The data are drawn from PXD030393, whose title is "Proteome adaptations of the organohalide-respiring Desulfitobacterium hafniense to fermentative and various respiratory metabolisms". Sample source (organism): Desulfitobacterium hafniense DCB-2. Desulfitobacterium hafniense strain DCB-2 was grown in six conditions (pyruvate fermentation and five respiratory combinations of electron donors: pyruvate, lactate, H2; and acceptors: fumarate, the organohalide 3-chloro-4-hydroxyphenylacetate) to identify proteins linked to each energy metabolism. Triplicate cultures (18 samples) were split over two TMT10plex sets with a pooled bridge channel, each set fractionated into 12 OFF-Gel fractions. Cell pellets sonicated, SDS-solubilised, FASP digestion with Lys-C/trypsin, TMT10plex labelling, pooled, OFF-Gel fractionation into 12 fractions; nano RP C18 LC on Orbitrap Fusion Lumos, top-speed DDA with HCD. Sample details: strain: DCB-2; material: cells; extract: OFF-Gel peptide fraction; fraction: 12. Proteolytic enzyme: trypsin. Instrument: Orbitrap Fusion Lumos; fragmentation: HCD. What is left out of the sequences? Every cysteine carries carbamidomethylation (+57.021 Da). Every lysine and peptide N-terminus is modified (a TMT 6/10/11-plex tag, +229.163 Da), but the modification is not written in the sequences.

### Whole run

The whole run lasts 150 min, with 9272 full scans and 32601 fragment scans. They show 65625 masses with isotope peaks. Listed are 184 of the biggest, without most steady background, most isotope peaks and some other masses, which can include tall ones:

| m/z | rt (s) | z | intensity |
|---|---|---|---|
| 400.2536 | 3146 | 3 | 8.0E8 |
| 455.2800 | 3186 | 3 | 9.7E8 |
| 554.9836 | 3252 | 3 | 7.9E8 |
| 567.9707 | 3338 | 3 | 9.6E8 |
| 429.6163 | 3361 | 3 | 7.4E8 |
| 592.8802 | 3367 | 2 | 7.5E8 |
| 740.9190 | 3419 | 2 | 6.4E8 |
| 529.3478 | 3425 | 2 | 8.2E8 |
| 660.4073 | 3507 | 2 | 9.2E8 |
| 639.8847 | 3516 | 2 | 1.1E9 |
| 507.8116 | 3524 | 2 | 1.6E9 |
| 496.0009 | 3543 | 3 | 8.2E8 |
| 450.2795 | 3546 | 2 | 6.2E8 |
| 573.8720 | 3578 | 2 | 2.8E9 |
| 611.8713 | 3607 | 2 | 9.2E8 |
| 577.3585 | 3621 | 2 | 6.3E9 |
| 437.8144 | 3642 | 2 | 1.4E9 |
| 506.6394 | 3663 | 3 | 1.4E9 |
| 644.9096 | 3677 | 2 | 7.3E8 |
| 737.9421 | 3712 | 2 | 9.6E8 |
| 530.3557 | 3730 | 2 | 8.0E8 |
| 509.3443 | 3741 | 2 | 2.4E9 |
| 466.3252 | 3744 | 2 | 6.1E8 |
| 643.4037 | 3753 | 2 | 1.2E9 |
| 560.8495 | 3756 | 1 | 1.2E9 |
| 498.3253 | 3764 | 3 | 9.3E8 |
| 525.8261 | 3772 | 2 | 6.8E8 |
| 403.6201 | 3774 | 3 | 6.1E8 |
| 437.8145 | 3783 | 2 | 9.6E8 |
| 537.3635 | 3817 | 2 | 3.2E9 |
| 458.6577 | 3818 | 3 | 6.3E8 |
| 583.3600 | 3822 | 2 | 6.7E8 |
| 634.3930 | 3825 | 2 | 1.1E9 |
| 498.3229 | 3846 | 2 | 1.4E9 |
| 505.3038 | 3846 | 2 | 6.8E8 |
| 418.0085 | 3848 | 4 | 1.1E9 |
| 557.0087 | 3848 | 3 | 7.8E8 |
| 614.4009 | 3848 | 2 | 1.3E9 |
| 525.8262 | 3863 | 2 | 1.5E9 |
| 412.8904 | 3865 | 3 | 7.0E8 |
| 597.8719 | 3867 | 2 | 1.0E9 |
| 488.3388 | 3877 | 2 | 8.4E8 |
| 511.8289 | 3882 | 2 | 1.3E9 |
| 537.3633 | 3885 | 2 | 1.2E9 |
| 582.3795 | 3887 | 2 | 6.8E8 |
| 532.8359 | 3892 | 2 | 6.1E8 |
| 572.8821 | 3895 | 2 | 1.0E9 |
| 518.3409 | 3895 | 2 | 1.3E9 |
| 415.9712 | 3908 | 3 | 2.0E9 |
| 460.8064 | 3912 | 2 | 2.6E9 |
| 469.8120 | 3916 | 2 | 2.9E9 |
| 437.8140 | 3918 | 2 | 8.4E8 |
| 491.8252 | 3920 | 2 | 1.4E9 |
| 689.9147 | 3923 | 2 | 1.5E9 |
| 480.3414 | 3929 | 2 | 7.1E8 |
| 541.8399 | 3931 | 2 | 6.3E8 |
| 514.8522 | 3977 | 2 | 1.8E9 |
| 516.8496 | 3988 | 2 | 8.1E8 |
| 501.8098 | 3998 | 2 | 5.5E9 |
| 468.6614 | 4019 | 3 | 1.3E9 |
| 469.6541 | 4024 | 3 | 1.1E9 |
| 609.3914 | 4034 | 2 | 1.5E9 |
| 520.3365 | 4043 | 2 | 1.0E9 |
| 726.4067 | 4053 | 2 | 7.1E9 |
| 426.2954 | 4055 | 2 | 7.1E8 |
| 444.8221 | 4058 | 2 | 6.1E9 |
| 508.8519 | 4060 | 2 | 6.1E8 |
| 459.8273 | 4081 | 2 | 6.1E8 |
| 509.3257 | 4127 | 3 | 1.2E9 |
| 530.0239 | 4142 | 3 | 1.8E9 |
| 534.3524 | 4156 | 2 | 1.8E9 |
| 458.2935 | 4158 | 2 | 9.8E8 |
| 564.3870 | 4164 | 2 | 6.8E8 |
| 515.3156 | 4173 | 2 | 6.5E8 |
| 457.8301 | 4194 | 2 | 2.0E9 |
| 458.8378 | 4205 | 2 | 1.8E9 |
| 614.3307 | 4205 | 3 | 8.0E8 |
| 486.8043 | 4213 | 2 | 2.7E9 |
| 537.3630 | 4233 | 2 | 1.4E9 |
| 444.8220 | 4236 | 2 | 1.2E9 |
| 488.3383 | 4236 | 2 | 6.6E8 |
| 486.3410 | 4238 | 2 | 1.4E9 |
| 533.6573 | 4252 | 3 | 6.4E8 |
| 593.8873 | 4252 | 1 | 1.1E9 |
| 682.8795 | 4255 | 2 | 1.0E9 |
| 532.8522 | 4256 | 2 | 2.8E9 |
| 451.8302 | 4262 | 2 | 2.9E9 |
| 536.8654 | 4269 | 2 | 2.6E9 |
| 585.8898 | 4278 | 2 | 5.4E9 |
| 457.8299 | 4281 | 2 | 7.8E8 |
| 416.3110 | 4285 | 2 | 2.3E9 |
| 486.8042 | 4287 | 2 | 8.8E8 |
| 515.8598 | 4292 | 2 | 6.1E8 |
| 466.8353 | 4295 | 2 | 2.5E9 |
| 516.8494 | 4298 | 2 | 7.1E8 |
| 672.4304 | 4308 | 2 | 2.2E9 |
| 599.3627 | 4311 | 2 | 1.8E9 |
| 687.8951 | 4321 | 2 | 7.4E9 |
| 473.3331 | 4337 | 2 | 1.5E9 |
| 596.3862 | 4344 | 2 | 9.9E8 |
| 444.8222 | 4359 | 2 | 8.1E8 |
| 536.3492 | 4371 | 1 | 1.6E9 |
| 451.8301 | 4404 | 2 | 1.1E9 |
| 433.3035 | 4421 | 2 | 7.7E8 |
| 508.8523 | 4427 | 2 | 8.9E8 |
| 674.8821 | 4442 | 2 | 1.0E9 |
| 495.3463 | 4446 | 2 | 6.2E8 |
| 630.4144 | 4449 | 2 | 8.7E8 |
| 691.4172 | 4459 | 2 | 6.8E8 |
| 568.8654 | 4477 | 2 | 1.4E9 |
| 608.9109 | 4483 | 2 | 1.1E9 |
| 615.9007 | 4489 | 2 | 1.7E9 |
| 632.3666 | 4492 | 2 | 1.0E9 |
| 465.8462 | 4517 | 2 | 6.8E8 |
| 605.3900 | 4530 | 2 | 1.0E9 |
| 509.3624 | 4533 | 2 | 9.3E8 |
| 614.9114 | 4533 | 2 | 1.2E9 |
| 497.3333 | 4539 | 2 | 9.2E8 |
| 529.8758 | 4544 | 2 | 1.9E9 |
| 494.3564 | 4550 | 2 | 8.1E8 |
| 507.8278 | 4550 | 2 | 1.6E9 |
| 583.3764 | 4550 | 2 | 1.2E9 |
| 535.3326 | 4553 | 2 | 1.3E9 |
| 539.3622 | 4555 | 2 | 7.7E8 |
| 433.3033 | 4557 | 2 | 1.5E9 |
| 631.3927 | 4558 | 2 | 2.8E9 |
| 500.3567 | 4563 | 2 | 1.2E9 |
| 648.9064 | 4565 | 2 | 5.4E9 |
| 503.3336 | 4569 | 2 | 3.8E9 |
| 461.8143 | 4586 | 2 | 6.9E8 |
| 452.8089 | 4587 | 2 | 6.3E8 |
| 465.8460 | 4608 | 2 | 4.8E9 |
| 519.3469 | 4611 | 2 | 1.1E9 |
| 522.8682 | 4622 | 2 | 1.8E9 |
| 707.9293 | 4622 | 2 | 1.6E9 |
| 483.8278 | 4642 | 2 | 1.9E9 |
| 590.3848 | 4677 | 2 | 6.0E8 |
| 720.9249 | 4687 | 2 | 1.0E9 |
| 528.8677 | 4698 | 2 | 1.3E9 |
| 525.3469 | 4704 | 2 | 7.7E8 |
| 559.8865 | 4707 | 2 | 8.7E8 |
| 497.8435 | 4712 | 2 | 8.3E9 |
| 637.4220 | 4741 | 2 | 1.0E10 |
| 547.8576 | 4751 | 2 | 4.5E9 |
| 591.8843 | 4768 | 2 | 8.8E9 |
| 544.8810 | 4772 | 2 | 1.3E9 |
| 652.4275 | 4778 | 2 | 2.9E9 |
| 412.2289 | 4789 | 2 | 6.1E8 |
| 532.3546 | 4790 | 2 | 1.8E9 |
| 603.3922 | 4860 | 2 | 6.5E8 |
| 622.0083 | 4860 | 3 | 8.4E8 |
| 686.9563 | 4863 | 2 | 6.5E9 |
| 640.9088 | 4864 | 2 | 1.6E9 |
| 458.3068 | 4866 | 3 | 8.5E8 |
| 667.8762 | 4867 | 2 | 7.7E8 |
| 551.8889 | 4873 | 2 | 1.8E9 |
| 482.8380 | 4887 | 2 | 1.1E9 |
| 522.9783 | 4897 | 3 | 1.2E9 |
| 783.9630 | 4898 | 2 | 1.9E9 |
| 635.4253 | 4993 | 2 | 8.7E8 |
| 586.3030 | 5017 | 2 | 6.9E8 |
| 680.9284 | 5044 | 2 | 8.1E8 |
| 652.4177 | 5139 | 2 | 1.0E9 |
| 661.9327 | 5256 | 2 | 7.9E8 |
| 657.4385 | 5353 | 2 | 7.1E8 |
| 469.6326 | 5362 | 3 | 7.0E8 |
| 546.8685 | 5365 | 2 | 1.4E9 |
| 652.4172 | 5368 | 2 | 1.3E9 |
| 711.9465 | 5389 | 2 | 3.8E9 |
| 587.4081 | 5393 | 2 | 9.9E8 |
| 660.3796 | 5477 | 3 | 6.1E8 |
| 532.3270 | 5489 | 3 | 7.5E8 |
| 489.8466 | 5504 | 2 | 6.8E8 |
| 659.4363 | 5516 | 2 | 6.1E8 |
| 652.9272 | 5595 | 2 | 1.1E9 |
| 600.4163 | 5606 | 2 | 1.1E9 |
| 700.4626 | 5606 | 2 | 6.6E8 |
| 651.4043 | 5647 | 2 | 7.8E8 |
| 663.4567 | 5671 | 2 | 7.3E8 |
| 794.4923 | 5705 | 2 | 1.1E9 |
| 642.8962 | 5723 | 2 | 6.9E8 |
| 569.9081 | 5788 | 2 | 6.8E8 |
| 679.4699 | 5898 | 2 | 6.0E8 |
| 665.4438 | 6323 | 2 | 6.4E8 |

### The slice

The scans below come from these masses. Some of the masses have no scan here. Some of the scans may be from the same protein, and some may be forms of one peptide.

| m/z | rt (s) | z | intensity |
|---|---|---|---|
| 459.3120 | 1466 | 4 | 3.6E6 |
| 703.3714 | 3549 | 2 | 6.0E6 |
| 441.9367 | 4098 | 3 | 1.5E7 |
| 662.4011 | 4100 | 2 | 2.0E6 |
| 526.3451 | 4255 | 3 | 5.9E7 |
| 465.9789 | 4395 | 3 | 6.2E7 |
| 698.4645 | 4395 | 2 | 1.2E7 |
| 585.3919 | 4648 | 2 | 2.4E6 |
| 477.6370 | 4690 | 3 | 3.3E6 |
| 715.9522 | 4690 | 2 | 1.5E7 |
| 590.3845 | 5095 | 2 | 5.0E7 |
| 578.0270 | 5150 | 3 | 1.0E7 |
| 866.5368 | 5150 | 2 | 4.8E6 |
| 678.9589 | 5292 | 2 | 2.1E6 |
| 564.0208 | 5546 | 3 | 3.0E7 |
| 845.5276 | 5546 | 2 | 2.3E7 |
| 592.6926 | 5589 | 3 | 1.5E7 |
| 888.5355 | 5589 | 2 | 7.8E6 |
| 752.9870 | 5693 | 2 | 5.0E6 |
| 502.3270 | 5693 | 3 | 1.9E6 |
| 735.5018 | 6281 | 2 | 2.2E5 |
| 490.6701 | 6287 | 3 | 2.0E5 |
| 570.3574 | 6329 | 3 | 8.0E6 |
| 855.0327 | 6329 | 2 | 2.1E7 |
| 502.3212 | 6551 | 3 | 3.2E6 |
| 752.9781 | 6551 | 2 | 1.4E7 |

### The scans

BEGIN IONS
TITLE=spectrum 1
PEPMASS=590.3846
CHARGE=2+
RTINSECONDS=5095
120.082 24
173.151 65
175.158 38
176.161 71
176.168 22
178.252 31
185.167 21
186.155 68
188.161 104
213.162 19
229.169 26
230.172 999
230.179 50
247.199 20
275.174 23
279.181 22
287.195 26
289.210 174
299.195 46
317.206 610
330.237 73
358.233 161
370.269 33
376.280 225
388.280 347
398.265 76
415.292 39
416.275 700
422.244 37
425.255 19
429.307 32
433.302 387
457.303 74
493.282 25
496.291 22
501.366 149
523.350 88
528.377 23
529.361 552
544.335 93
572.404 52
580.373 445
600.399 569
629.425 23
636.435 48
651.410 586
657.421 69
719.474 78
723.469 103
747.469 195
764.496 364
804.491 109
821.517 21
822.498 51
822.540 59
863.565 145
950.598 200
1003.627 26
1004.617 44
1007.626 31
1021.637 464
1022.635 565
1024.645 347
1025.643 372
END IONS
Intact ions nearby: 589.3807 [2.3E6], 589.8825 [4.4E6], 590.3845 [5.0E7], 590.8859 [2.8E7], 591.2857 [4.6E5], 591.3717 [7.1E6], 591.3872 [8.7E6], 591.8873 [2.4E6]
Ranking:
  SVIAFGK	0.99
Interpreted peaks:
230.172 → whole tag
416.275 → b_2
317.206 → b_1
651.410 → y_4
600.399 → b_4
529.361 → b_3
580.373 → y_3
433.302 → y_2
764.496 → y_5
388.280 → a_2
376.280 → y_1
747.469 → b_5
289.210 → a_1
501.366 → a_3
863.565 → y_6
804.491 → b_6
719.474 → a_5
398.265 → b_2-18
572.404 → a_4
415.292 → y_2-18
120.082 → immonium F
185.167 → int(VI-28)
213.162 → int(VI)

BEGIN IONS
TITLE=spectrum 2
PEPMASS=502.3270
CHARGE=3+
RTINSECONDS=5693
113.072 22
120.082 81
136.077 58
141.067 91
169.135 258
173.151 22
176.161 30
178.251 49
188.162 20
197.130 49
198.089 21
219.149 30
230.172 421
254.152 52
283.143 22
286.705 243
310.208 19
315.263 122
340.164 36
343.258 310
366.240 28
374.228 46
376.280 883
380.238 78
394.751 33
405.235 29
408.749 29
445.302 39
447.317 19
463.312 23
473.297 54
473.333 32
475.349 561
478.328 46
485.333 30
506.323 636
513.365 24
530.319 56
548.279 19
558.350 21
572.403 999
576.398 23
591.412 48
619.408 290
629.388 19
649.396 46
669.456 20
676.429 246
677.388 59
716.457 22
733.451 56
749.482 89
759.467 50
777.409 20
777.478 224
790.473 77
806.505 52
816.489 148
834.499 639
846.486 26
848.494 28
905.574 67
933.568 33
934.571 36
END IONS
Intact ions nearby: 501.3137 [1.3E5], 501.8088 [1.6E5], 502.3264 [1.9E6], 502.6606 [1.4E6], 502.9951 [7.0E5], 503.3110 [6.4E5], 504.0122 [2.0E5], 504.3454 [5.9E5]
Ranking:
  IYLGTGVPVK	0.99
Interpreted peaks:
572.403 → y_3
376.280 → y_1
834.499 → b_6
506.323 → b_2
475.349 → y_2
230.172 → whole tag
343.258 → b_1
619.408 → b_3
169.135 → int(VP-28)
676.429 → b_4
286.705 → y_3^2
777.478 → b_5
816.489 → b_6-18
315.263 → a_1
749.482 → a_5
905.574 → a_7
136.077 → immonium Y
254.152 → int(GVP)
806.505 → a_6
759.467 → b_5-18
197.130 → int(VP)
591.412 → a_3
478.328 → a_2
934.571 → b_7+i
933.568 → b_7

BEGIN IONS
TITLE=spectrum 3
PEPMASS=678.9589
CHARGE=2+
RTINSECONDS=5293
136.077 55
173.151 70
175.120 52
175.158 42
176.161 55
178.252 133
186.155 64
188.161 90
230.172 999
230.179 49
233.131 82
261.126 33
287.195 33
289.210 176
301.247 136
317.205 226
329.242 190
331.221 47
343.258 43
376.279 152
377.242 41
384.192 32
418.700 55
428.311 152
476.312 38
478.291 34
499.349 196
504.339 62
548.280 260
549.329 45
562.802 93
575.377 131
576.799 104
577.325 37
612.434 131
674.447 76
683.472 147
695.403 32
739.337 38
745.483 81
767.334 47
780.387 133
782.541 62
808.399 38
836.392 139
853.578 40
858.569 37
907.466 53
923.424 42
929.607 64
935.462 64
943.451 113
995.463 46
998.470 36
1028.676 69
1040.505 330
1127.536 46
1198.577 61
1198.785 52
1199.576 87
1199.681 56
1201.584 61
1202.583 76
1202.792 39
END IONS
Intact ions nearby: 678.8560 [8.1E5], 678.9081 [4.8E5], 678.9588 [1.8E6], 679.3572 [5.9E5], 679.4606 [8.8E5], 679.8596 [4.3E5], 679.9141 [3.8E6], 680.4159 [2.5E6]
Ranking:
  VVALAVAQK	0.99
Interpreted peaks:
230.172 → whole tag
499.349 → b_3
329.242 → b_1
376.279 → y_1
428.311 → b_2
683.472 → b_5
301.247 → a_1
575.377 → y_3
612.434 → b_4
745.483 → y_5
674.447 → y_4
1028.676 → y_8
929.607 → y_7
782.541 → b_6
504.339 → y_2
853.578 → b_7
858.569 → y_6

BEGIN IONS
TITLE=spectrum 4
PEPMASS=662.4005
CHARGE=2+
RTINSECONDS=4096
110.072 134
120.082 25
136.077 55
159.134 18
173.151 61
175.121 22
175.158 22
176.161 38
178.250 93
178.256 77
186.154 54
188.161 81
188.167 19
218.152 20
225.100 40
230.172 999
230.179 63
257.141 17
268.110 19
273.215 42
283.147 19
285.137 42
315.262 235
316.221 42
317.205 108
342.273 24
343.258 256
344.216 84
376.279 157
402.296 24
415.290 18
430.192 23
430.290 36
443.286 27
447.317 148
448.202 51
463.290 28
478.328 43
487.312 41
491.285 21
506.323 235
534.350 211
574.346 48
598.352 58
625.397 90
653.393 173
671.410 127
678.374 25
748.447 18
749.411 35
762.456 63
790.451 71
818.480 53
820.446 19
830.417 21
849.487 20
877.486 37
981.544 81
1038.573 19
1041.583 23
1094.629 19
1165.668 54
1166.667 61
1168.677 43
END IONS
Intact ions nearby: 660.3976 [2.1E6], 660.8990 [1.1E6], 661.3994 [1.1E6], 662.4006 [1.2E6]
Ranking:
  IYFHSAK	0.99
Interpreted peaks:
230.172 → whole tag
343.258 → b_1
315.262 → a_1
506.323 → b_2
534.350 → y_3
653.393 → b_3
376.279 → y_1
447.317 → y_2
110.072 → immonium H
671.410 → y_4
625.397 → a_3
981.544 → y_6
790.451 → b_4
762.456 → a_4
136.077 → immonium Y
818.480 → y_5
448.202 → int(YFH)
478.328 → a_2
285.137 → int(FH)
225.100 → int(HS)
877.486 → b_5
430.290 → y_2-17
120.082 → immonium F
849.487 → a_5
257.141 → int(FH-28)

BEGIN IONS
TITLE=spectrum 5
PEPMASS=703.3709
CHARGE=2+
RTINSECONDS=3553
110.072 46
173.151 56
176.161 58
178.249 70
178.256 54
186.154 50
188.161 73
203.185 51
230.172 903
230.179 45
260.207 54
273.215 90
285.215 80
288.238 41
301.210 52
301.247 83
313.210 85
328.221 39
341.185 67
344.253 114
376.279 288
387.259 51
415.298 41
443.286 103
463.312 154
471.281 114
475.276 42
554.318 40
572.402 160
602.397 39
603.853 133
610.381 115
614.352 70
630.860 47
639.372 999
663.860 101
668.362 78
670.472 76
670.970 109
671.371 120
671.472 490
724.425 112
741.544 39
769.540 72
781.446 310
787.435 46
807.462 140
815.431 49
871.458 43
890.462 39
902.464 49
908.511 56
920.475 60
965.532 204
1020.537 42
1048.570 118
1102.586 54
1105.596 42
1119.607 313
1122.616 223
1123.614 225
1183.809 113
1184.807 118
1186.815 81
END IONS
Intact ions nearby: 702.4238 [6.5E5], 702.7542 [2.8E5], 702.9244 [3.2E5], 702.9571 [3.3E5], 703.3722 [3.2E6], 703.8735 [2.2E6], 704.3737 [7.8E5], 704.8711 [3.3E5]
Ranking:
  M(+15.99)GTM(+15.99)NFSK	0.90
Interpreted peaks:
230.172 → whole tag
376.279 → y_1
965.532 → y_7-64
463.312 → y_2
807.462 → y_5-64
671.371 → parent-64^2
610.381 → y_3
471.281 → b_3-64
724.425 → y_4
908.511 → y_6-64
871.458 → y_5

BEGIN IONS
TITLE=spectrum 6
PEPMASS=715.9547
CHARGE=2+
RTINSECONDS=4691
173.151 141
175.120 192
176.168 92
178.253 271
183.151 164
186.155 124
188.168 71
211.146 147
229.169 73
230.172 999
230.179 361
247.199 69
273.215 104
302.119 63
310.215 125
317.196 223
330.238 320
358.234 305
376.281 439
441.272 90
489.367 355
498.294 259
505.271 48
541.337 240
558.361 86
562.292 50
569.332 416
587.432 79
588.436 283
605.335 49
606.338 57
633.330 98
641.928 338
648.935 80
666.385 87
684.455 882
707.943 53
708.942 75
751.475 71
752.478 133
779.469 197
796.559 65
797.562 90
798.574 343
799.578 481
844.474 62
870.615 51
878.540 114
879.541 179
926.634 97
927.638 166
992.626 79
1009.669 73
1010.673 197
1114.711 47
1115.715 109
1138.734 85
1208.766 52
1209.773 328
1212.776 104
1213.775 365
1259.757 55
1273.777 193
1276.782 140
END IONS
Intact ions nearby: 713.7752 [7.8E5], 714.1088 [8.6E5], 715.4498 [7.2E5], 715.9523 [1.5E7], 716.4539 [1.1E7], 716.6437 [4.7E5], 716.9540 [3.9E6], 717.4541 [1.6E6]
Ranking:
  QM(+15.99)GAPIVLK	0.99
Interpreted peaks:
230.172 → whole tag
376.281 → y_1
569.332 → b_4-64
489.367 → y_2
798.574 → y_5
330.238 → a_1
358.234 → b_1
588.436 → y_3
498.294 → b_3-64
779.469 → b_6-64
878.540 → b_7-64
633.330 → b_4
926.634 → y_7
441.272 → b_2-64
666.385 → b_5-64
1009.669 → y_8-64
562.292 → b_3
605.335 → a_4
505.271 → b_2

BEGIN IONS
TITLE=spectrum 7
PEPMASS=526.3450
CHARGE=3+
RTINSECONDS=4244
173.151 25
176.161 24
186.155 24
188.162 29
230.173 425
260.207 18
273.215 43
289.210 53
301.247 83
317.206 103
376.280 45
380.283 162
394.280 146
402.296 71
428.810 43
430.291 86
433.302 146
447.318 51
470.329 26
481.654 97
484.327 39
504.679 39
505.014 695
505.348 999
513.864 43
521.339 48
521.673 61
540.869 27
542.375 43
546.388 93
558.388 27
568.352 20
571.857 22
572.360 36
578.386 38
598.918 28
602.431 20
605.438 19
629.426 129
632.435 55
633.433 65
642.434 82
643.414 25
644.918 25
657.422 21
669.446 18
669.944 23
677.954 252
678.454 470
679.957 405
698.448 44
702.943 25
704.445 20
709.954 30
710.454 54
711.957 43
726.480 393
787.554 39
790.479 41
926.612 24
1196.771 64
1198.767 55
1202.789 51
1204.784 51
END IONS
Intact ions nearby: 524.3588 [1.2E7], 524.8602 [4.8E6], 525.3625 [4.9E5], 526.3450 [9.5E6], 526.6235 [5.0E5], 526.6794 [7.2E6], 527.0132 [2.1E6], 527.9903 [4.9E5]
Ranking:
  SLKPM(+15.99)LGK	0.90
Interpreted peaks:
505.348 → parent-64^3+i
505.014 → parent-64^3
230.173 → whole tag
726.480 → y_5-64
394.280 → b_3^2
433.302 → y_2
629.426 → y_4-64
317.206 → b_1
546.388 → y_3
430.291 → b_2
402.296 → a_2
289.210 → a_1
376.280 → y_1
790.479 → y_5
787.554 → b_3

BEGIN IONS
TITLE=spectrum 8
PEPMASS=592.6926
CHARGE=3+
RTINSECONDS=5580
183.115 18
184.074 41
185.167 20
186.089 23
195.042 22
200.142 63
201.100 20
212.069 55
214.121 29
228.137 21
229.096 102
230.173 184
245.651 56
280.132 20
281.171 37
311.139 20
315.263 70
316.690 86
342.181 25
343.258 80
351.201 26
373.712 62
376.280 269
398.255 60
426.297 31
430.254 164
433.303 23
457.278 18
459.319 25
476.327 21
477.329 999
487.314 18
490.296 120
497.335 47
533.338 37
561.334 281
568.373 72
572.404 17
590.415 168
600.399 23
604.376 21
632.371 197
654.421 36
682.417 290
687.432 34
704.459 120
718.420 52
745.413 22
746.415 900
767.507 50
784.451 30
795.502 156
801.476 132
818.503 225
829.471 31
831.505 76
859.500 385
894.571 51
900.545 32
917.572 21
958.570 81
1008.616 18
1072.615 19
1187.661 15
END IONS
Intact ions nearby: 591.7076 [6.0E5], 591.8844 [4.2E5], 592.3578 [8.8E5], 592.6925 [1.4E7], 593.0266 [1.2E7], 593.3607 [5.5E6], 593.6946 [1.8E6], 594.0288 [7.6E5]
Ranking:
  IM(+15.99)AANLVNNITK	0.99
Interpreted peaks:
477.329 → y_2
746.415 → b_5
859.500 → b_6
682.417 → b_5-64
561.334 → b_3
376.280 → y_1
818.503 → y_5
632.371 → b_4
230.173 → whole tag
590.415 → y_3
795.502 → b_6-64
801.476 → y_5-17
704.459 → y_4
490.296 → b_2
229.096 → int(NN)
958.570 → b_7
343.258 → b_1
831.505 → a_6
568.373 → b_4-64
315.263 → a_1
200.142 → int(NL-28)
718.420 → a_5
894.571 → b_7-64
497.335 → b_3-64
533.338 → a_3
687.432 → y_4-17
900.545 → y_6-17
426.297 → b_2-64
214.121 → int(VN)
342.181 → int(NNI)
459.319 → y_2-18
186.089 → int(AN)
604.376 → a_4
917.572 → y_6
228.137 → int(NL)
201.100 → int(NN-28)
1072.615 → b_8
1008.616 → b_8-64
572.404 → y_3-18

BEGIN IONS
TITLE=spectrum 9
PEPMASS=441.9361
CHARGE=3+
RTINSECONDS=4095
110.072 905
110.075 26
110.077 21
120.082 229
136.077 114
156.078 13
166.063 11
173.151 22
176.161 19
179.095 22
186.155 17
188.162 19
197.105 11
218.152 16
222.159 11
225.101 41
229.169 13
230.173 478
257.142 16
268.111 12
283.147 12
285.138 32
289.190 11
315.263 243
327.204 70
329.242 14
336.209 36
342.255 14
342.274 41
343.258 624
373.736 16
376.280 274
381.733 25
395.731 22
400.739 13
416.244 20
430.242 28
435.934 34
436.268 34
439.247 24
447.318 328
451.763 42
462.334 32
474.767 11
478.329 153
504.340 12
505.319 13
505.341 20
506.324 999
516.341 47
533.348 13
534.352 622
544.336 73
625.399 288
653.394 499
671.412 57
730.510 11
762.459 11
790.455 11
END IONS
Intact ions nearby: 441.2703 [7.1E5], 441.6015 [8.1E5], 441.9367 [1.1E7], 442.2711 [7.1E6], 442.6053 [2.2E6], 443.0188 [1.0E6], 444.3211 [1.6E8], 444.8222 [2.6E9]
The same neutral mass as scan 4, in a different charge state and at about the same time. The peaks in common include scan 4's b_1, b_2, b_3, b_4, y_1, y_2, y_3 and y_4.
Ranking:
  IYFHSAK	0.99
Interpreted peaks:
506.324 → b_2
110.072 → immonium H
343.258 → b_1
534.352 → y_3
653.394 → b_3
230.173 → whole tag
447.318 → y_2
625.399 → a_3
376.280 → y_1
315.263 → a_1
120.082 → immonium F
478.329 → a_2
136.077 → immonium Y
327.204 → y_4-18^2
671.412 → y_4
516.341 → y_3-18
225.101 → int(HS)
336.209 → y_4^2
436.268 → parent-18^3+i
435.934 → parent-18^3
285.138 → int(FH)
430.242 → b_5-18^2
439.247 → b_5^2
395.731 → b_4^2
257.142 → int(FH-28)
400.739 → y_5-18^2
790.455 → b_4
762.459 → a_4
474.767 → b_6^2
197.105 → int(HS-28)

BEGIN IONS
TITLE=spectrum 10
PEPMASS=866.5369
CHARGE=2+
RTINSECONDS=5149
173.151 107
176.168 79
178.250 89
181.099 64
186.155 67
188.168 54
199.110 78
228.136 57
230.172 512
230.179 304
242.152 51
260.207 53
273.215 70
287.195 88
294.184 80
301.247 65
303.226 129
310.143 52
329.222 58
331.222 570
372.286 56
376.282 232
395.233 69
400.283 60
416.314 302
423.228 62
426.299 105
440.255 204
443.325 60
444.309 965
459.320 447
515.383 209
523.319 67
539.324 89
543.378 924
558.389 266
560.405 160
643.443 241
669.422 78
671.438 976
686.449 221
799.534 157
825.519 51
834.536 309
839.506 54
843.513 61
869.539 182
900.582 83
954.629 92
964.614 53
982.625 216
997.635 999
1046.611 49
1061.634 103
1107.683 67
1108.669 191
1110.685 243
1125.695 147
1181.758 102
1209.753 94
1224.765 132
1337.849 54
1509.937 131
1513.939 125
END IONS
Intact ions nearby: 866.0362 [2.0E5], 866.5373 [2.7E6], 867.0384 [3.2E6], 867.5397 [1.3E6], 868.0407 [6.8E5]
Ranking:
  TIVQPTLQVM(+15.99)K	0.99
Interpreted peaks:
997.635 → y_7-64
671.438 → b_4
444.309 → b_2
543.378 → b_3
331.222 → b_1
230.172 → whole tag
459.320 → y_2-64
834.536 → parent-64^2
416.314 → a_2
558.389 → y_3-64
1110.685 → b_8
643.443 → a_4
376.282 → y_1
686.449 → y_4-64
982.625 → b_7
515.383 → a_3
440.255 → int(QPTL)
869.539 → b_6
799.534 → y_5-64
1125.695 → y_8-64
1224.765 → y_9-64
303.226 → a_1
426.299 → b_2-18
1061.634 → y_7
1181.758 → a_9
1209.753 → b_9
954.629 → a_7
539.324 → int(PTLQV)
900.582 → y_6-64
199.110 → int(PT)
523.319 → y_2
181.099 → int(PT-18)
228.136 → int(VQ)
1337.849 → y_10-64
964.614 → b_7-18
242.152 → int(LQ)

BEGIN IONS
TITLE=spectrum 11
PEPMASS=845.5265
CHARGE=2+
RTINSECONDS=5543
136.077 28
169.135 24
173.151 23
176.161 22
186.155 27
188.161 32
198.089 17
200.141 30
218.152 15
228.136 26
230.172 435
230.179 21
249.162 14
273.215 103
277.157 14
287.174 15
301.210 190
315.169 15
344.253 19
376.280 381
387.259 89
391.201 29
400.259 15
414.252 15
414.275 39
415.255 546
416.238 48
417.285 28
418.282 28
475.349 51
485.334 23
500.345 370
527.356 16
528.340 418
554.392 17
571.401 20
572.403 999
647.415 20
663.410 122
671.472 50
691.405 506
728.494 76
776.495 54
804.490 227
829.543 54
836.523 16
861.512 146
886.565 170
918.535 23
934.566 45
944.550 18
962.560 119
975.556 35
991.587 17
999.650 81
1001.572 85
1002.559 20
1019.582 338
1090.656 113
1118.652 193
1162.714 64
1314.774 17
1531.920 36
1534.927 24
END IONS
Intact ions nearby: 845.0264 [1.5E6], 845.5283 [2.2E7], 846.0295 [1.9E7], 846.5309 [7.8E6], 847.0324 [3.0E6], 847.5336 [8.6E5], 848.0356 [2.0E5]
Against scan 2, this peptide measures about 185.08 Da heavier. The peaks in common include scan 2's y_1, y_2 and y_3. Moved by the same mass: that scan's b_1 to 528.340 (b_3 here), b_2 to 691.405 (b_4 here), b_3 to 804.490 (b_5 here), b_4 to 861.512 (b_6 here), b_5 to 962.560 (b_7 here).
Ranking:
  ANIYLGTGVPVK	0.99
Interpreted peaks:
572.403 → y_3
415.255 → b_2
691.405 → b_4
230.172 → whole tag
528.340 → b_3
376.280 → y_1
500.345 → a_3
1019.582 → b_8
804.490 → b_5
1118.652 → b_9
301.210 → b_1
886.565 → y_7
861.512 → b_6
663.410 → a_4
962.560 → b_7
1090.656 → a_9
273.215 → a_1
387.259 → a_2
1001.572 → b_8-18
999.650 → y_8
728.494 → y_5
1162.714 → y_9
776.495 → a_5
829.543 → y_6
475.349 → y_2
671.472 → y_4
934.566 → a_7
200.141 → int(NI-28)
391.201 → int(NIY)
136.077 → immonium Y
228.136 → int(NI)
1002.559 → b_8-17
944.550 → b_7-18
991.587 → a_8
1314.774 → b_11
554.392 → y_3-18
836.523 → parent-18^2
315.169 → int(GTGV)
249.162 → int(IY-28)
277.157 → int(IY)

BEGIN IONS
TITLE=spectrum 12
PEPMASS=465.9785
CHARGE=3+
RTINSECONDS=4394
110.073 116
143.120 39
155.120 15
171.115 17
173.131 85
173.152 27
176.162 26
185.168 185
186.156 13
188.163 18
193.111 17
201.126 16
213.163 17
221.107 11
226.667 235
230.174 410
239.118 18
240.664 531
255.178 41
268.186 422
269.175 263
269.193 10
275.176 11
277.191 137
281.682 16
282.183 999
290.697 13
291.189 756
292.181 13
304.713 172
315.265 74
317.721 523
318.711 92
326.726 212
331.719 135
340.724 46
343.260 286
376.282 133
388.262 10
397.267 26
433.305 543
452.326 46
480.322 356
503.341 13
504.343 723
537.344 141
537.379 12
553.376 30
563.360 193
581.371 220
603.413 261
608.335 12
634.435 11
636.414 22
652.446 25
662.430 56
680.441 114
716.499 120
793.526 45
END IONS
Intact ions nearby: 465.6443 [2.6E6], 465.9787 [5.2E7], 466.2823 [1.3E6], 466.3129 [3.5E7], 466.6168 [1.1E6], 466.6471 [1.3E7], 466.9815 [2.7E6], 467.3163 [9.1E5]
Ranking:
  IHTVLVAGK	0.99
Interpreted peaks:
282.183 → b_3-18^2
291.189 → b_3^2
504.343 → y_3
433.305 → y_2
240.664 → b_2^2
230.174 → whole tag
480.322 → b_2
343.260 → b_1
603.413 → y_4
581.371 → b_3
563.360 → b_3-18
185.168 → int(VL-28)
331.719 → b_4-18^2
376.282 → y_1
716.499 → y_5
110.073 → immonium H
680.441 → b_4
173.131 → int(TV-28)
315.265 → a_1
662.430 → b_4-18
340.724 → b_4^2
452.326 → a_2
793.526 → b_5
143.120 → int(VA-28)
553.376 → a_3
397.267 → b_5^2
652.446 → a_4
239.118 → int(HT)
213.163 → int(VL)
171.115 → int(VA)
201.126 → int(TV)
221.107 → int(HT-18)
388.262 → b_5-18^2

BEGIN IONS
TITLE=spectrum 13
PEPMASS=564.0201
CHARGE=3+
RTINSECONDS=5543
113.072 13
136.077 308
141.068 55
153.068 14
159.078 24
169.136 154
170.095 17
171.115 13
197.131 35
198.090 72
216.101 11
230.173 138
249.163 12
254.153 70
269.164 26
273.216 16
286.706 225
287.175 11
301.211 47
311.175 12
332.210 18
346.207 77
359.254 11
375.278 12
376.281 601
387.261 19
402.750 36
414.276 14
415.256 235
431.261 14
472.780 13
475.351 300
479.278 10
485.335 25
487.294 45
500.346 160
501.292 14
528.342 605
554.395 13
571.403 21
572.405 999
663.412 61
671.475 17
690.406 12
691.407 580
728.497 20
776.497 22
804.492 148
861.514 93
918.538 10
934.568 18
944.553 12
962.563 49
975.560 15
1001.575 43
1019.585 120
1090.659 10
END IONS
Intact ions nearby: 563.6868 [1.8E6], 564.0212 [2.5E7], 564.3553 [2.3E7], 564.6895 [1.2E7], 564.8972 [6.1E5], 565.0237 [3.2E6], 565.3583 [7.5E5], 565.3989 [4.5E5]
The same neutral mass as scan 11, in a different charge state and at about the same time. Recurring here: scan 11's b_6, b_7, b_8, y_1, y_2, y_3, y_4 and y_5.
Ranking:
  ANIYLGTGVPVK	0.99
Interpreted peaks:
572.405 → y_3
528.342 → b_3
376.281 → y_1
691.407 → b_4
136.077 → immonium Y
475.351 → y_2
415.256 → b_2
286.706 → y_3^2
500.346 → a_3
169.136 → int(VP-28)
804.492 → b_5
230.173 → whole tag
1019.585 → b_8
861.514 → b_6
198.090 → int(GTG-18)
254.153 → int(GVP)
663.412 → a_4
141.068 → int(GT-18)
962.563 → b_7
301.211 → b_1
1001.575 → b_8-18
197.131 → int(VP)
159.078 → int(GT)
776.497 → a_5
728.497 → y_5
387.261 → a_2
934.568 → a_7
671.475 → y_4
273.216 → a_1
554.395 → y_3-18
171.115 → int(LG)
944.553 → b_7-18
359.254 → y_1-17
216.101 → int(GTG)

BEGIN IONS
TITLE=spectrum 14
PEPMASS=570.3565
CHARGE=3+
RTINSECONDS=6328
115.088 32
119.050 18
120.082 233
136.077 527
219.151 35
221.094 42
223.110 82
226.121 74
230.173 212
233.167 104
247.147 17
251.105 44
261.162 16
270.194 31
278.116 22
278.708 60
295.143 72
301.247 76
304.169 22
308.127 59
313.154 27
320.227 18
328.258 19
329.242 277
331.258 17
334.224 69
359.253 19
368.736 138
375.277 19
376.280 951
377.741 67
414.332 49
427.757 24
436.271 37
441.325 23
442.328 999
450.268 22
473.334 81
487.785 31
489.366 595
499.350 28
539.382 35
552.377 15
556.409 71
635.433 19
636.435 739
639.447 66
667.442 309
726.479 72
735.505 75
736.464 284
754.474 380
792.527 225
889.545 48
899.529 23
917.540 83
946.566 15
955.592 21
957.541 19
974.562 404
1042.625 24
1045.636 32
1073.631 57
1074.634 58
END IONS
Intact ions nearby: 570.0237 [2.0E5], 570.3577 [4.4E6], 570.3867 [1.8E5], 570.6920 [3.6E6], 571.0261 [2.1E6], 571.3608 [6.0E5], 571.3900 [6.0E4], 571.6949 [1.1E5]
Ranking:
  VLPQSYGVFIK	0.99
Interpreted peaks:
442.328 → b_2
376.280 → y_1
636.435 → y_3
489.366 → y_2
136.077 → immonium Y
974.562 → b_7
754.474 → b_5
667.442 → b_4
736.464 → b_5-18
329.242 → b_1
120.082 → immonium F
792.527 → y_5
230.173 → whole tag
233.167 → int(FI-28)
917.540 → b_6
223.110 → int(SY-28)
301.247 → a_1
735.505 → y_4
226.121 → int(PQ)
726.479 → a_5
295.143 → int(PQS-18)
639.447 → a_4
308.127 → int(SYG)
1074.634 → b_8+i
1073.631 → b_8
414.332 → a_2
889.545 → a_6
251.105 → int(SY)
221.094 → int(YG)
539.382 → b_3
219.151 → int(VF-28)
1045.636 → a_8
313.154 → int(PQS)
1042.625 → y_7
899.529 → b_6-18
304.169 → int(GVF)
955.592 → y_6
359.253 → y_1-17
957.541 → b_7-17
247.147 → int(VF)
261.162 → int(FI)
946.566 → a_7

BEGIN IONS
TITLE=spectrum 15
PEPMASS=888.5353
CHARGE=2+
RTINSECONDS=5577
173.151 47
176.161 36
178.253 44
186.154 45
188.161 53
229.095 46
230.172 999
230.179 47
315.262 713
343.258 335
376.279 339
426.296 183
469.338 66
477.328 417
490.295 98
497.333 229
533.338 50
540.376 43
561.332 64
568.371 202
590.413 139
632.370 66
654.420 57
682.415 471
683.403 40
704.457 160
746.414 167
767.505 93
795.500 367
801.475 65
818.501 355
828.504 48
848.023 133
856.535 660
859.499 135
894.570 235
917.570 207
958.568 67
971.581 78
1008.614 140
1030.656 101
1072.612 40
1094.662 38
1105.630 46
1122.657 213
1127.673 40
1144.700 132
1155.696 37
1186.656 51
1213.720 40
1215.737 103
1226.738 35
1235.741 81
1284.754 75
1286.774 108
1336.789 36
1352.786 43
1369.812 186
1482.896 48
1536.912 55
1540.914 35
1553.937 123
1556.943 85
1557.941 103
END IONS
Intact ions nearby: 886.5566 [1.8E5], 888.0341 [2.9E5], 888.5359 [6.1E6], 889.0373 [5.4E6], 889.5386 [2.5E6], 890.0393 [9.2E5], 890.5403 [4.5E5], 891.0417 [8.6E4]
Same neutral mass as scan 8, in a different charge state and at about the same time. The peaks in common include that scan's b_7, b_8, y_1, y_2, y_3, y_4, y_5 and y_6.
Ranking:
  IM(+15.99)AANLVNNITK	0.99
Interpreted peaks:
230.172 → whole tag
315.262 → a_1
856.535 → parent-64^2
682.415 → b_5-64
477.328 → y_2
795.500 → b_6-64
818.501 → y_5
376.279 → y_1
343.258 → b_1
894.570 → b_7-64
497.333 → b_3-64
1122.657 → b_9-64
917.570 → y_6
568.371 → b_4-64
1369.812 → y_11-64
426.296 → b_2-64
746.414 → b_5
704.457 → y_4
1008.614 → b_8-64
590.413 → y_3
859.499 → b_6
1144.700 → y_8
1286.774 → y_10
1215.737 → y_9
1030.656 → y_7
490.295 → b_2
1235.741 → b_10-64
958.568 → b_7
632.370 → b_4
801.475 → y_5-17
561.332 → b_3
1186.656 → b_9
533.338 → a_3
229.095 → int(NN)
1072.612 → b_8
1127.673 → y_8-17
1336.789 → b_11-64

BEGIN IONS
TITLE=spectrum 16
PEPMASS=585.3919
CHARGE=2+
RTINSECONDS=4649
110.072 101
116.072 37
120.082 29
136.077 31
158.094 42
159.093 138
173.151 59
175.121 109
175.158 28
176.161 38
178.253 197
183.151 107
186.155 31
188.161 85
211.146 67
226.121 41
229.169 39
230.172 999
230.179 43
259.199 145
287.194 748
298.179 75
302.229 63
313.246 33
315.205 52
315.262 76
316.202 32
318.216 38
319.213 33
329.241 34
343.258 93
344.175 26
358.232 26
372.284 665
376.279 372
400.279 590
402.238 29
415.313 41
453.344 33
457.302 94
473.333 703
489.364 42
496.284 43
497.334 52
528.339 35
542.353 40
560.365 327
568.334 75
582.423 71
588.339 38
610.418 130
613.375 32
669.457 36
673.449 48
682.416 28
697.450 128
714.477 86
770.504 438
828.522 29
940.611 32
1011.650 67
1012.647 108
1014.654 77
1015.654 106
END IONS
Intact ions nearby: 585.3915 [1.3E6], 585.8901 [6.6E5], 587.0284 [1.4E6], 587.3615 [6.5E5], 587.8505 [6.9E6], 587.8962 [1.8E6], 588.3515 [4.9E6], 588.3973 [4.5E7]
Ranking:
  GIPISPK	0.99
Interpreted peaks:
230.172 → whole tag
287.194 → b_1
473.333 → y_2
372.284 → a_2
400.279 → b_2
770.504 → y_5
376.279 → y_1
560.365 → y_3
259.199 → a_1
610.418 → b_4
697.450 → b_5
183.151 → int(IP-28)
298.179 → int(PIS)
582.423 → a_4
211.146 → int(IP)
497.334 → b_3
673.449 → y_4
542.353 → y_3-18
669.457 → a_5

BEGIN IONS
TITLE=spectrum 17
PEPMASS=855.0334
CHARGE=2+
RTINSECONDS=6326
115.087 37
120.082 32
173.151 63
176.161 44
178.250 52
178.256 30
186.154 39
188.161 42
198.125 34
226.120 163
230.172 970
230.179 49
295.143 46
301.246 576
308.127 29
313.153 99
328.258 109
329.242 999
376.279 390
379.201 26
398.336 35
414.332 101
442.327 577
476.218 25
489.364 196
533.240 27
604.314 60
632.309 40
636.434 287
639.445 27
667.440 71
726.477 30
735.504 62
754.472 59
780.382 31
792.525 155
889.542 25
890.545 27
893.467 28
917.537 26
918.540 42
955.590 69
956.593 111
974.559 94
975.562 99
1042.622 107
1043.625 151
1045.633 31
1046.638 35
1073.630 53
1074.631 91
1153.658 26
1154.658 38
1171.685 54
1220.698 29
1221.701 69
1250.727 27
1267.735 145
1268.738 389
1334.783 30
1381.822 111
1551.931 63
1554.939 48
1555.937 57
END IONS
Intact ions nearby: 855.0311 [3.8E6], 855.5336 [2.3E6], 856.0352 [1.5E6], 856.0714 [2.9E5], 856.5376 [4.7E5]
Same neutral mass as scan 14, at another charge and at about the same time. Recurring here: scan 14's b_8, y_1, y_2, y_3, y_4, y_5, y_6 and y_7.
Ranking:
  VLPQSYGVFIK	0.99
Interpreted peaks:
329.242 → b_1
230.172 → whole tag
442.327 → b_2
301.246 → a_1
376.279 → y_1
636.434 → y_3
489.364 → y_2
226.120 → int(PQ)
792.525 → y_5
1267.735 → y_9
1042.622 → y_7
414.332 → a_2
975.562 → b_7+i
313.153 → int(PQS)
974.559 → b_7
667.440 → b_4
955.590 → y_6
735.504 → y_4
754.472 → b_5
1073.630 → b_8
295.143 → int(PQS-18)
632.309 → int(PQSYGV)
1046.638 → a_8+i
198.125 → int(PQ-28)
120.082 → immonium F
1045.633 → a_8
726.477 → a_5
308.127 → int(SYG)
1220.698 → b_9
533.240 → int(PQSYG)
639.445 → a_4
890.545 → a_6+i
917.537 → b_6
1153.658 → y_8-17
476.218 → int(PQSY)
889.542 → a_6

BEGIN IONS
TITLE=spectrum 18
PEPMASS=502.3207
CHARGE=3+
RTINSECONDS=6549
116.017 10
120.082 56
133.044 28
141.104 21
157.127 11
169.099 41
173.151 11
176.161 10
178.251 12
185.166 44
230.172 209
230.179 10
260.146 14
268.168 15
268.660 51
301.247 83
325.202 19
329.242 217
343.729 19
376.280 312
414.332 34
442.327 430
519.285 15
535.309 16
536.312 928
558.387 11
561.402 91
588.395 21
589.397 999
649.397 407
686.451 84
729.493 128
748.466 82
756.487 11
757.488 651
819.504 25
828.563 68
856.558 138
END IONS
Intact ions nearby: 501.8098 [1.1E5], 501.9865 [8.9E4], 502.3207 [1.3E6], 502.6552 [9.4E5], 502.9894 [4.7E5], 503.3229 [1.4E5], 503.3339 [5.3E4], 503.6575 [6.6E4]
Ranking:
  VLFPAVICK	0.99
Interpreted peaks:
589.397 → b_3
536.312 → y_2
757.488 → b_5
442.327 → b_2
649.397 → y_3
376.280 → y_1
329.242 → b_1
230.172 → whole tag
856.558 → b_6
729.493 → a_5
561.402 → a_3
686.451 → b_4
301.247 → a_1
748.466 → y_4
828.563 → a_6
120.082 → immonium F
268.660 → y_2^2
169.099 → int(PA)
414.332 → a_2
133.044 → immonium C(cam)
819.504 → y_5
141.104 → int(PA-28)
325.202 → y_3^2
268.168 → int(PAV)
519.285 → y_2-17
260.146 → y_2-17^2

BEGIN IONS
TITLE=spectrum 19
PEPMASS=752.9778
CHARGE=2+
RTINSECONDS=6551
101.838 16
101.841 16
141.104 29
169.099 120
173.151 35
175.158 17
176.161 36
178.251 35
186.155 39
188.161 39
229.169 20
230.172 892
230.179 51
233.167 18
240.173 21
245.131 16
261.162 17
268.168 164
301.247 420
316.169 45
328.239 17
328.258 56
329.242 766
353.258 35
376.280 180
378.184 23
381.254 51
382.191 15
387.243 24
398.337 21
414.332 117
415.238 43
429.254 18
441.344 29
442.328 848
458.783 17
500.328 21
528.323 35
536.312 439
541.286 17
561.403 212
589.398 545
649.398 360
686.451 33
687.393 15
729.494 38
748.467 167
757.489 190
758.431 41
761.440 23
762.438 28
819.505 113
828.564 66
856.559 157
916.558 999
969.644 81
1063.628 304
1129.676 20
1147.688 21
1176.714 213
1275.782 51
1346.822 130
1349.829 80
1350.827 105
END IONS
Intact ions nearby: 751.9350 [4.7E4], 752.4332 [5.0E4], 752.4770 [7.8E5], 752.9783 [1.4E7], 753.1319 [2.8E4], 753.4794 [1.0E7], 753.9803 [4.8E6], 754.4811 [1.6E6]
The same neutral mass as scan 18, at another charge and at about the same time. The peaks in common include scan 18's b_4, b_5, b_6, y_1, y_2, y_3, y_4 and y_5.
Ranking:
  VLFPAVICK	0.99
Interpreted peaks:
916.558 → y_6
230.172 → whole tag
442.328 → b_2
329.242 → b_1
589.398 → b_3
536.312 → y_2
301.247 → a_1
649.398 → y_3
1063.628 → y_7
1176.714 → y_8
561.403 → a_3
757.489 → b_5
376.280 → y_1
748.467 → y_4
268.168 → int(PAV)
856.559 → b_6
169.099 → int(PA)
414.332 → a_2
819.505 → y_5
969.644 → b_7
828.564 → a_6
381.254 → int(PAVI)
316.169 → int(FPA)
415.238 → int(FPAV)
729.494 → a_5
686.451 → b_4
141.104 → int(PA-28)
1129.676 → b_8
233.167 → int(LF-28)
429.254 → int(LFPA)
541.286 → int(PAVIC)
458.783 → y_6^2
261.162 → int(LF)
245.131 → int(FP)

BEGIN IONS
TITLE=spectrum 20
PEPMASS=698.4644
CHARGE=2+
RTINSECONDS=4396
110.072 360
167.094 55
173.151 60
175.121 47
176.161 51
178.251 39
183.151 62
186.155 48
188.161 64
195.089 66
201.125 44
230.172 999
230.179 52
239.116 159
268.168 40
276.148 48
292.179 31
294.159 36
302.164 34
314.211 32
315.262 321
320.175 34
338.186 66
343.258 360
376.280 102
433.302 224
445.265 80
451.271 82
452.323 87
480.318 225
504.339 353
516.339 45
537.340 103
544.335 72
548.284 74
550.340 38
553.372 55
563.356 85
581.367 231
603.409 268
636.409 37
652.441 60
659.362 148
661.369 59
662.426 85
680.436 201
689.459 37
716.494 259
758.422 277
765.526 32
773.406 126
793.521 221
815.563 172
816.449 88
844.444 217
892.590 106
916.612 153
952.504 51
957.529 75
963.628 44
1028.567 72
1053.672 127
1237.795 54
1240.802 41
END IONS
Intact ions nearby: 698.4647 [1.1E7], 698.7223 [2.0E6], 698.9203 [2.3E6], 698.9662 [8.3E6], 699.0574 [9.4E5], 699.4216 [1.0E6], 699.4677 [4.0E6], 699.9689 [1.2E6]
The same neutral mass as scan 12, at another charge and at about the same time. Recurring here: that scan's b_3, b_4, b_5, y_1, y_2, y_3, y_4 and y_5.
Ranking:
  IHTVLVAGK	0.99
Interpreted peaks:
230.172 → whole tag
110.072 → immonium H
343.258 → b_1
504.339 → y_3
315.262 → a_1
603.409 → y_4
716.494 → y_5
581.367 → b_3
480.318 → b_2
433.302 → y_2
793.521 → b_5
680.436 → b_4
815.563 → y_6
239.116 → int(HT)
916.612 → y_7
1053.672 → y_8
892.590 → b_6
376.280 → y_1
452.323 → a_2
662.426 → b_4-18
563.356 → b_3-18
451.271 → int(HTVL)
338.186 → int(HTV)
652.441 → a_4
553.372 → a_3
201.125 → int(TV)
963.628 → b_7
689.459 → parent-18^2
320.175 → int(HTV-18)
314.211 → int(TVL)
765.526 → a_5

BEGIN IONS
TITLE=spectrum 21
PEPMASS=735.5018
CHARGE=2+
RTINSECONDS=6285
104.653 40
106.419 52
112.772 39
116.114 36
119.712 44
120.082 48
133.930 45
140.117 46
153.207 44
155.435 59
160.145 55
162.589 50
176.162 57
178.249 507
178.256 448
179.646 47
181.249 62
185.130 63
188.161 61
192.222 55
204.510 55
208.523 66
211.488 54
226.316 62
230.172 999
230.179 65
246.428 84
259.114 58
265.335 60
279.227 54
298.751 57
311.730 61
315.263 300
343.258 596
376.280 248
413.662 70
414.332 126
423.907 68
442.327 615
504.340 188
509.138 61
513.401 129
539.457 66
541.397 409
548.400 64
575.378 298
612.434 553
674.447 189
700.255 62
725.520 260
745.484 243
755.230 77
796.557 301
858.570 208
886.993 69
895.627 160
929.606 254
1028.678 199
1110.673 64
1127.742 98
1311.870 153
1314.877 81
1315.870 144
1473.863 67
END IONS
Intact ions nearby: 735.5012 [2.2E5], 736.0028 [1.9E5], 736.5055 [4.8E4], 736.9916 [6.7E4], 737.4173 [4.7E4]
Against scan 3, this peptide measures about 113.09 Da heavier. Shared peaks include scan 3's y_1, y_2, y_3, y_4, y_5, y_6, y_7 and y_8. Moved by the same mass: scan 3's b_1 to 442.327 (b_2 here), b_2 to 541.397 (b_3 here), b_3 to 612.434 (b_4 here), b_4 to 725.520 (b_5 here), b_5 to 796.557 (b_6 here).
Ranking:
  LVVALAVAQK	0.99
Interpreted peaks:
230.172 → whole tag
442.327 → b_2
343.258 → b_1
612.434 → b_4
541.397 → b_3
796.557 → b_6
315.263 → a_1
575.378 → y_3
725.520 → b_5
929.606 → y_7
376.280 → y_1
745.484 → y_5
858.570 → y_6
1028.678 → y_8
674.447 → y_4
504.340 → y_2
895.627 → b_7
513.401 → a_3
414.332 → a_2
1127.742 → y_9
185.130 → int(AL)

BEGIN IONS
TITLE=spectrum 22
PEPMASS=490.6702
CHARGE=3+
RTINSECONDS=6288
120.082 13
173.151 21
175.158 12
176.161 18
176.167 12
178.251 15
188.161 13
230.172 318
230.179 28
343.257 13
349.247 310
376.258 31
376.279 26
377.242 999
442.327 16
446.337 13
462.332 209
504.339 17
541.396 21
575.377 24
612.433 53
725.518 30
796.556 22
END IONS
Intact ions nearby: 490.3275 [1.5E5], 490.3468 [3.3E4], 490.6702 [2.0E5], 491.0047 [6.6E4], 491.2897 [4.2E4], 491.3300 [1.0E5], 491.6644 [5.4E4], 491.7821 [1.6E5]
The same neutral mass as scan 21, at another charge and at about the same time. Recurring here: scan 21's b_2, b_3, b_4, b_5, b_6, y_1, y_2 and y_3.
Ranking:
  LVVALAVAQK	0.90
Interpreted peaks:
230.172 → whole tag
612.433 → b_4
725.518 → b_5
376.279 → y_1
575.377 → y_3
796.556 → b_6
541.396 → b_3
504.339 → y_2
442.327 → b_2
343.257 → b_1

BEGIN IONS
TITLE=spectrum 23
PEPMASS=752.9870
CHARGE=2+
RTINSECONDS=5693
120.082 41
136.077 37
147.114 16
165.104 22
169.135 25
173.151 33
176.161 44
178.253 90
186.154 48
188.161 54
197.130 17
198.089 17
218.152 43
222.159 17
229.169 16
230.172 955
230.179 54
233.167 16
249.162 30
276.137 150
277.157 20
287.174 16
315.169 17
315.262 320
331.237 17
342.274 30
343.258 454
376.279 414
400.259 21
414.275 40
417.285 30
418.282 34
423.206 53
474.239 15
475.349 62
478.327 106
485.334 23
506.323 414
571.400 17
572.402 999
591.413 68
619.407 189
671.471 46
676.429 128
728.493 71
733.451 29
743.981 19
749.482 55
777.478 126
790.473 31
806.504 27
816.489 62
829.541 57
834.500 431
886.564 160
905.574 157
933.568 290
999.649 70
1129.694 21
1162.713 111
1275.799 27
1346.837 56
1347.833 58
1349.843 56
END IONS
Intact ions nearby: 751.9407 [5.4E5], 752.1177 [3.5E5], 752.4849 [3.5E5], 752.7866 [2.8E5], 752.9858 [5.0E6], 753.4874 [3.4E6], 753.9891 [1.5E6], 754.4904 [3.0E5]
Same neutral mass as scan 2, in a different charge state and at about the same time. Recurring here: scan 2's b_3, b_4, b_5, b_6, b_7, y_1, y_2 and y_3.
Ranking:
  IYLGTGVPVK	0.99
Interpreted peaks:
572.402 → y_3
230.172 → whole tag
343.258 → b_1
834.500 → b_6
506.323 → b_2
376.279 → y_1
315.262 → a_1
933.568 → b_7
619.407 → b_3
886.564 → y_7
905.574 → a_7
676.429 → b_4
777.478 → b_5
1162.713 → y_9
478.327 → a_2
728.493 → y_5
999.649 → y_8
591.413 → a_3
475.349 → y_2
816.489 → b_6-18
829.541 → y_6
749.482 → a_5
671.471 → y_4
136.077 → immonium Y
249.162 → int(YL-28)
806.504 → a_6
169.135 → int(VP-28)
1129.694 → b_9
277.157 → int(YL)
743.981 → parent-18^2
197.130 → int(VP)
315.169 → int(GTGV)

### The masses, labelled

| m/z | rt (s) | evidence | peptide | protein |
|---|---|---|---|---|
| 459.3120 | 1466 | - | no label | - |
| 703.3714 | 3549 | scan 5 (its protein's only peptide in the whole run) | M(+15.99)GTM(+15.99)NFSK | IrrE N-terminal-like domain-containing protein (B8FVT0) (rests on one peptide) |
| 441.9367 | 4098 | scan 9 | IYFHSAK | Pyridoxamine 5'-phosphate oxidase-related FMN-binding (B8FPX1) |
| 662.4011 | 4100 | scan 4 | IYFHSAK | Pyridoxamine 5'-phosphate oxidase-related FMN-binding (B8FPX1) |
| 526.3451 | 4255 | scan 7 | SLKPM(+15.99)LGK | Uncharacterized protein (B8G2E8) |
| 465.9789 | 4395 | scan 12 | IHTVLVAGK | Uncharacterized protein (B8G2E8) |
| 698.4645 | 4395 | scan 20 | IHTVLVAGK | Uncharacterized protein (B8G2E8) |
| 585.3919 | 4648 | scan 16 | GIPISPK | Uncharacterized protein (B8G2E8) |
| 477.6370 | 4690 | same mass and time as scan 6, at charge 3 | QM(+15.99)GAPIVLK | purD |
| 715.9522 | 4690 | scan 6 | QM(+15.99)GAPIVLK | purD |
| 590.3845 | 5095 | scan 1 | SVIAFGK | Pyridoxamine 5'-phosphate oxidase-related FMN-binding (B8FPX1) |
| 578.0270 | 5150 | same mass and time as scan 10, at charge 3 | TIVQPTLQVM(+15.99)K | purD |
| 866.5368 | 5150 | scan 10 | TIVQPTLQVM(+15.99)K | purD |
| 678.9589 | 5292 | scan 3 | VVALAVAQK | Uncharacterized protein (B8G2E8) |
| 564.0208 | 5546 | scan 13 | ANIYLGTGVPVK | Uncharacterized protein (B8G2E8) |
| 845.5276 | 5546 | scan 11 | ANIYLGTGVPVK | Uncharacterized protein (B8G2E8) |
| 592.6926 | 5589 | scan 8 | IM(+15.99)AANLVNNITK | Uncharacterized protein (B8G2E8) |
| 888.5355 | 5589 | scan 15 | IM(+15.99)AANLVNNITK | Uncharacterized protein (B8G2E8) |
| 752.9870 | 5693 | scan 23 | IYLGTGVPVK | Uncharacterized protein (B8G2E8) |
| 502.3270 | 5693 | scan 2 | IYLGTGVPVK | Uncharacterized protein (B8G2E8) |
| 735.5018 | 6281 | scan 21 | LVVALAVAQK | Uncharacterized protein (B8G2E8) |
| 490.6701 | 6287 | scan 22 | LVVALAVAQK | Uncharacterized protein (B8G2E8) |
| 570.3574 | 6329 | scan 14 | VLPQSYGVFIK | Uncharacterized protein (B8G2E8) |
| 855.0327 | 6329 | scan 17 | VLPQSYGVFIK | Uncharacterized protein (B8G2E8) |
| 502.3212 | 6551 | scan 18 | VLFPAVICK | Uncharacterized protein (B8G2E8) |
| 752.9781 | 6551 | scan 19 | VLFPAVICK | Uncharacterized protein (B8G2E8) |

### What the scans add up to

- Scans 1, 4 and 9: 2 peptides of Pyridoxamine 5'-phosphate oxidase-related FMN-binding (Dhaf_1739, B8FPX1). These scans cover residues 52-58 and 93-99 of its 163 residues.
- Scans 2, 3, 7, 8, 11, 12, 13, 14, 15, 16, 17, 18, 19, 20, 21, 22 and 23: 10 peptides of Uncharacterized protein (Dhaf_3280, B8G2E8). These scans cover residues 27-35, 109-118, 122-133, 173-183, 190-196, 306-322 and 352-363 of its 369 residues.
- Scans 6 and 10: 2 peptides of Phosphoribosylamine--glycine ligase (purD, B8FP07). These scans cover residues 135-143 and 247-257 of its 419 residues.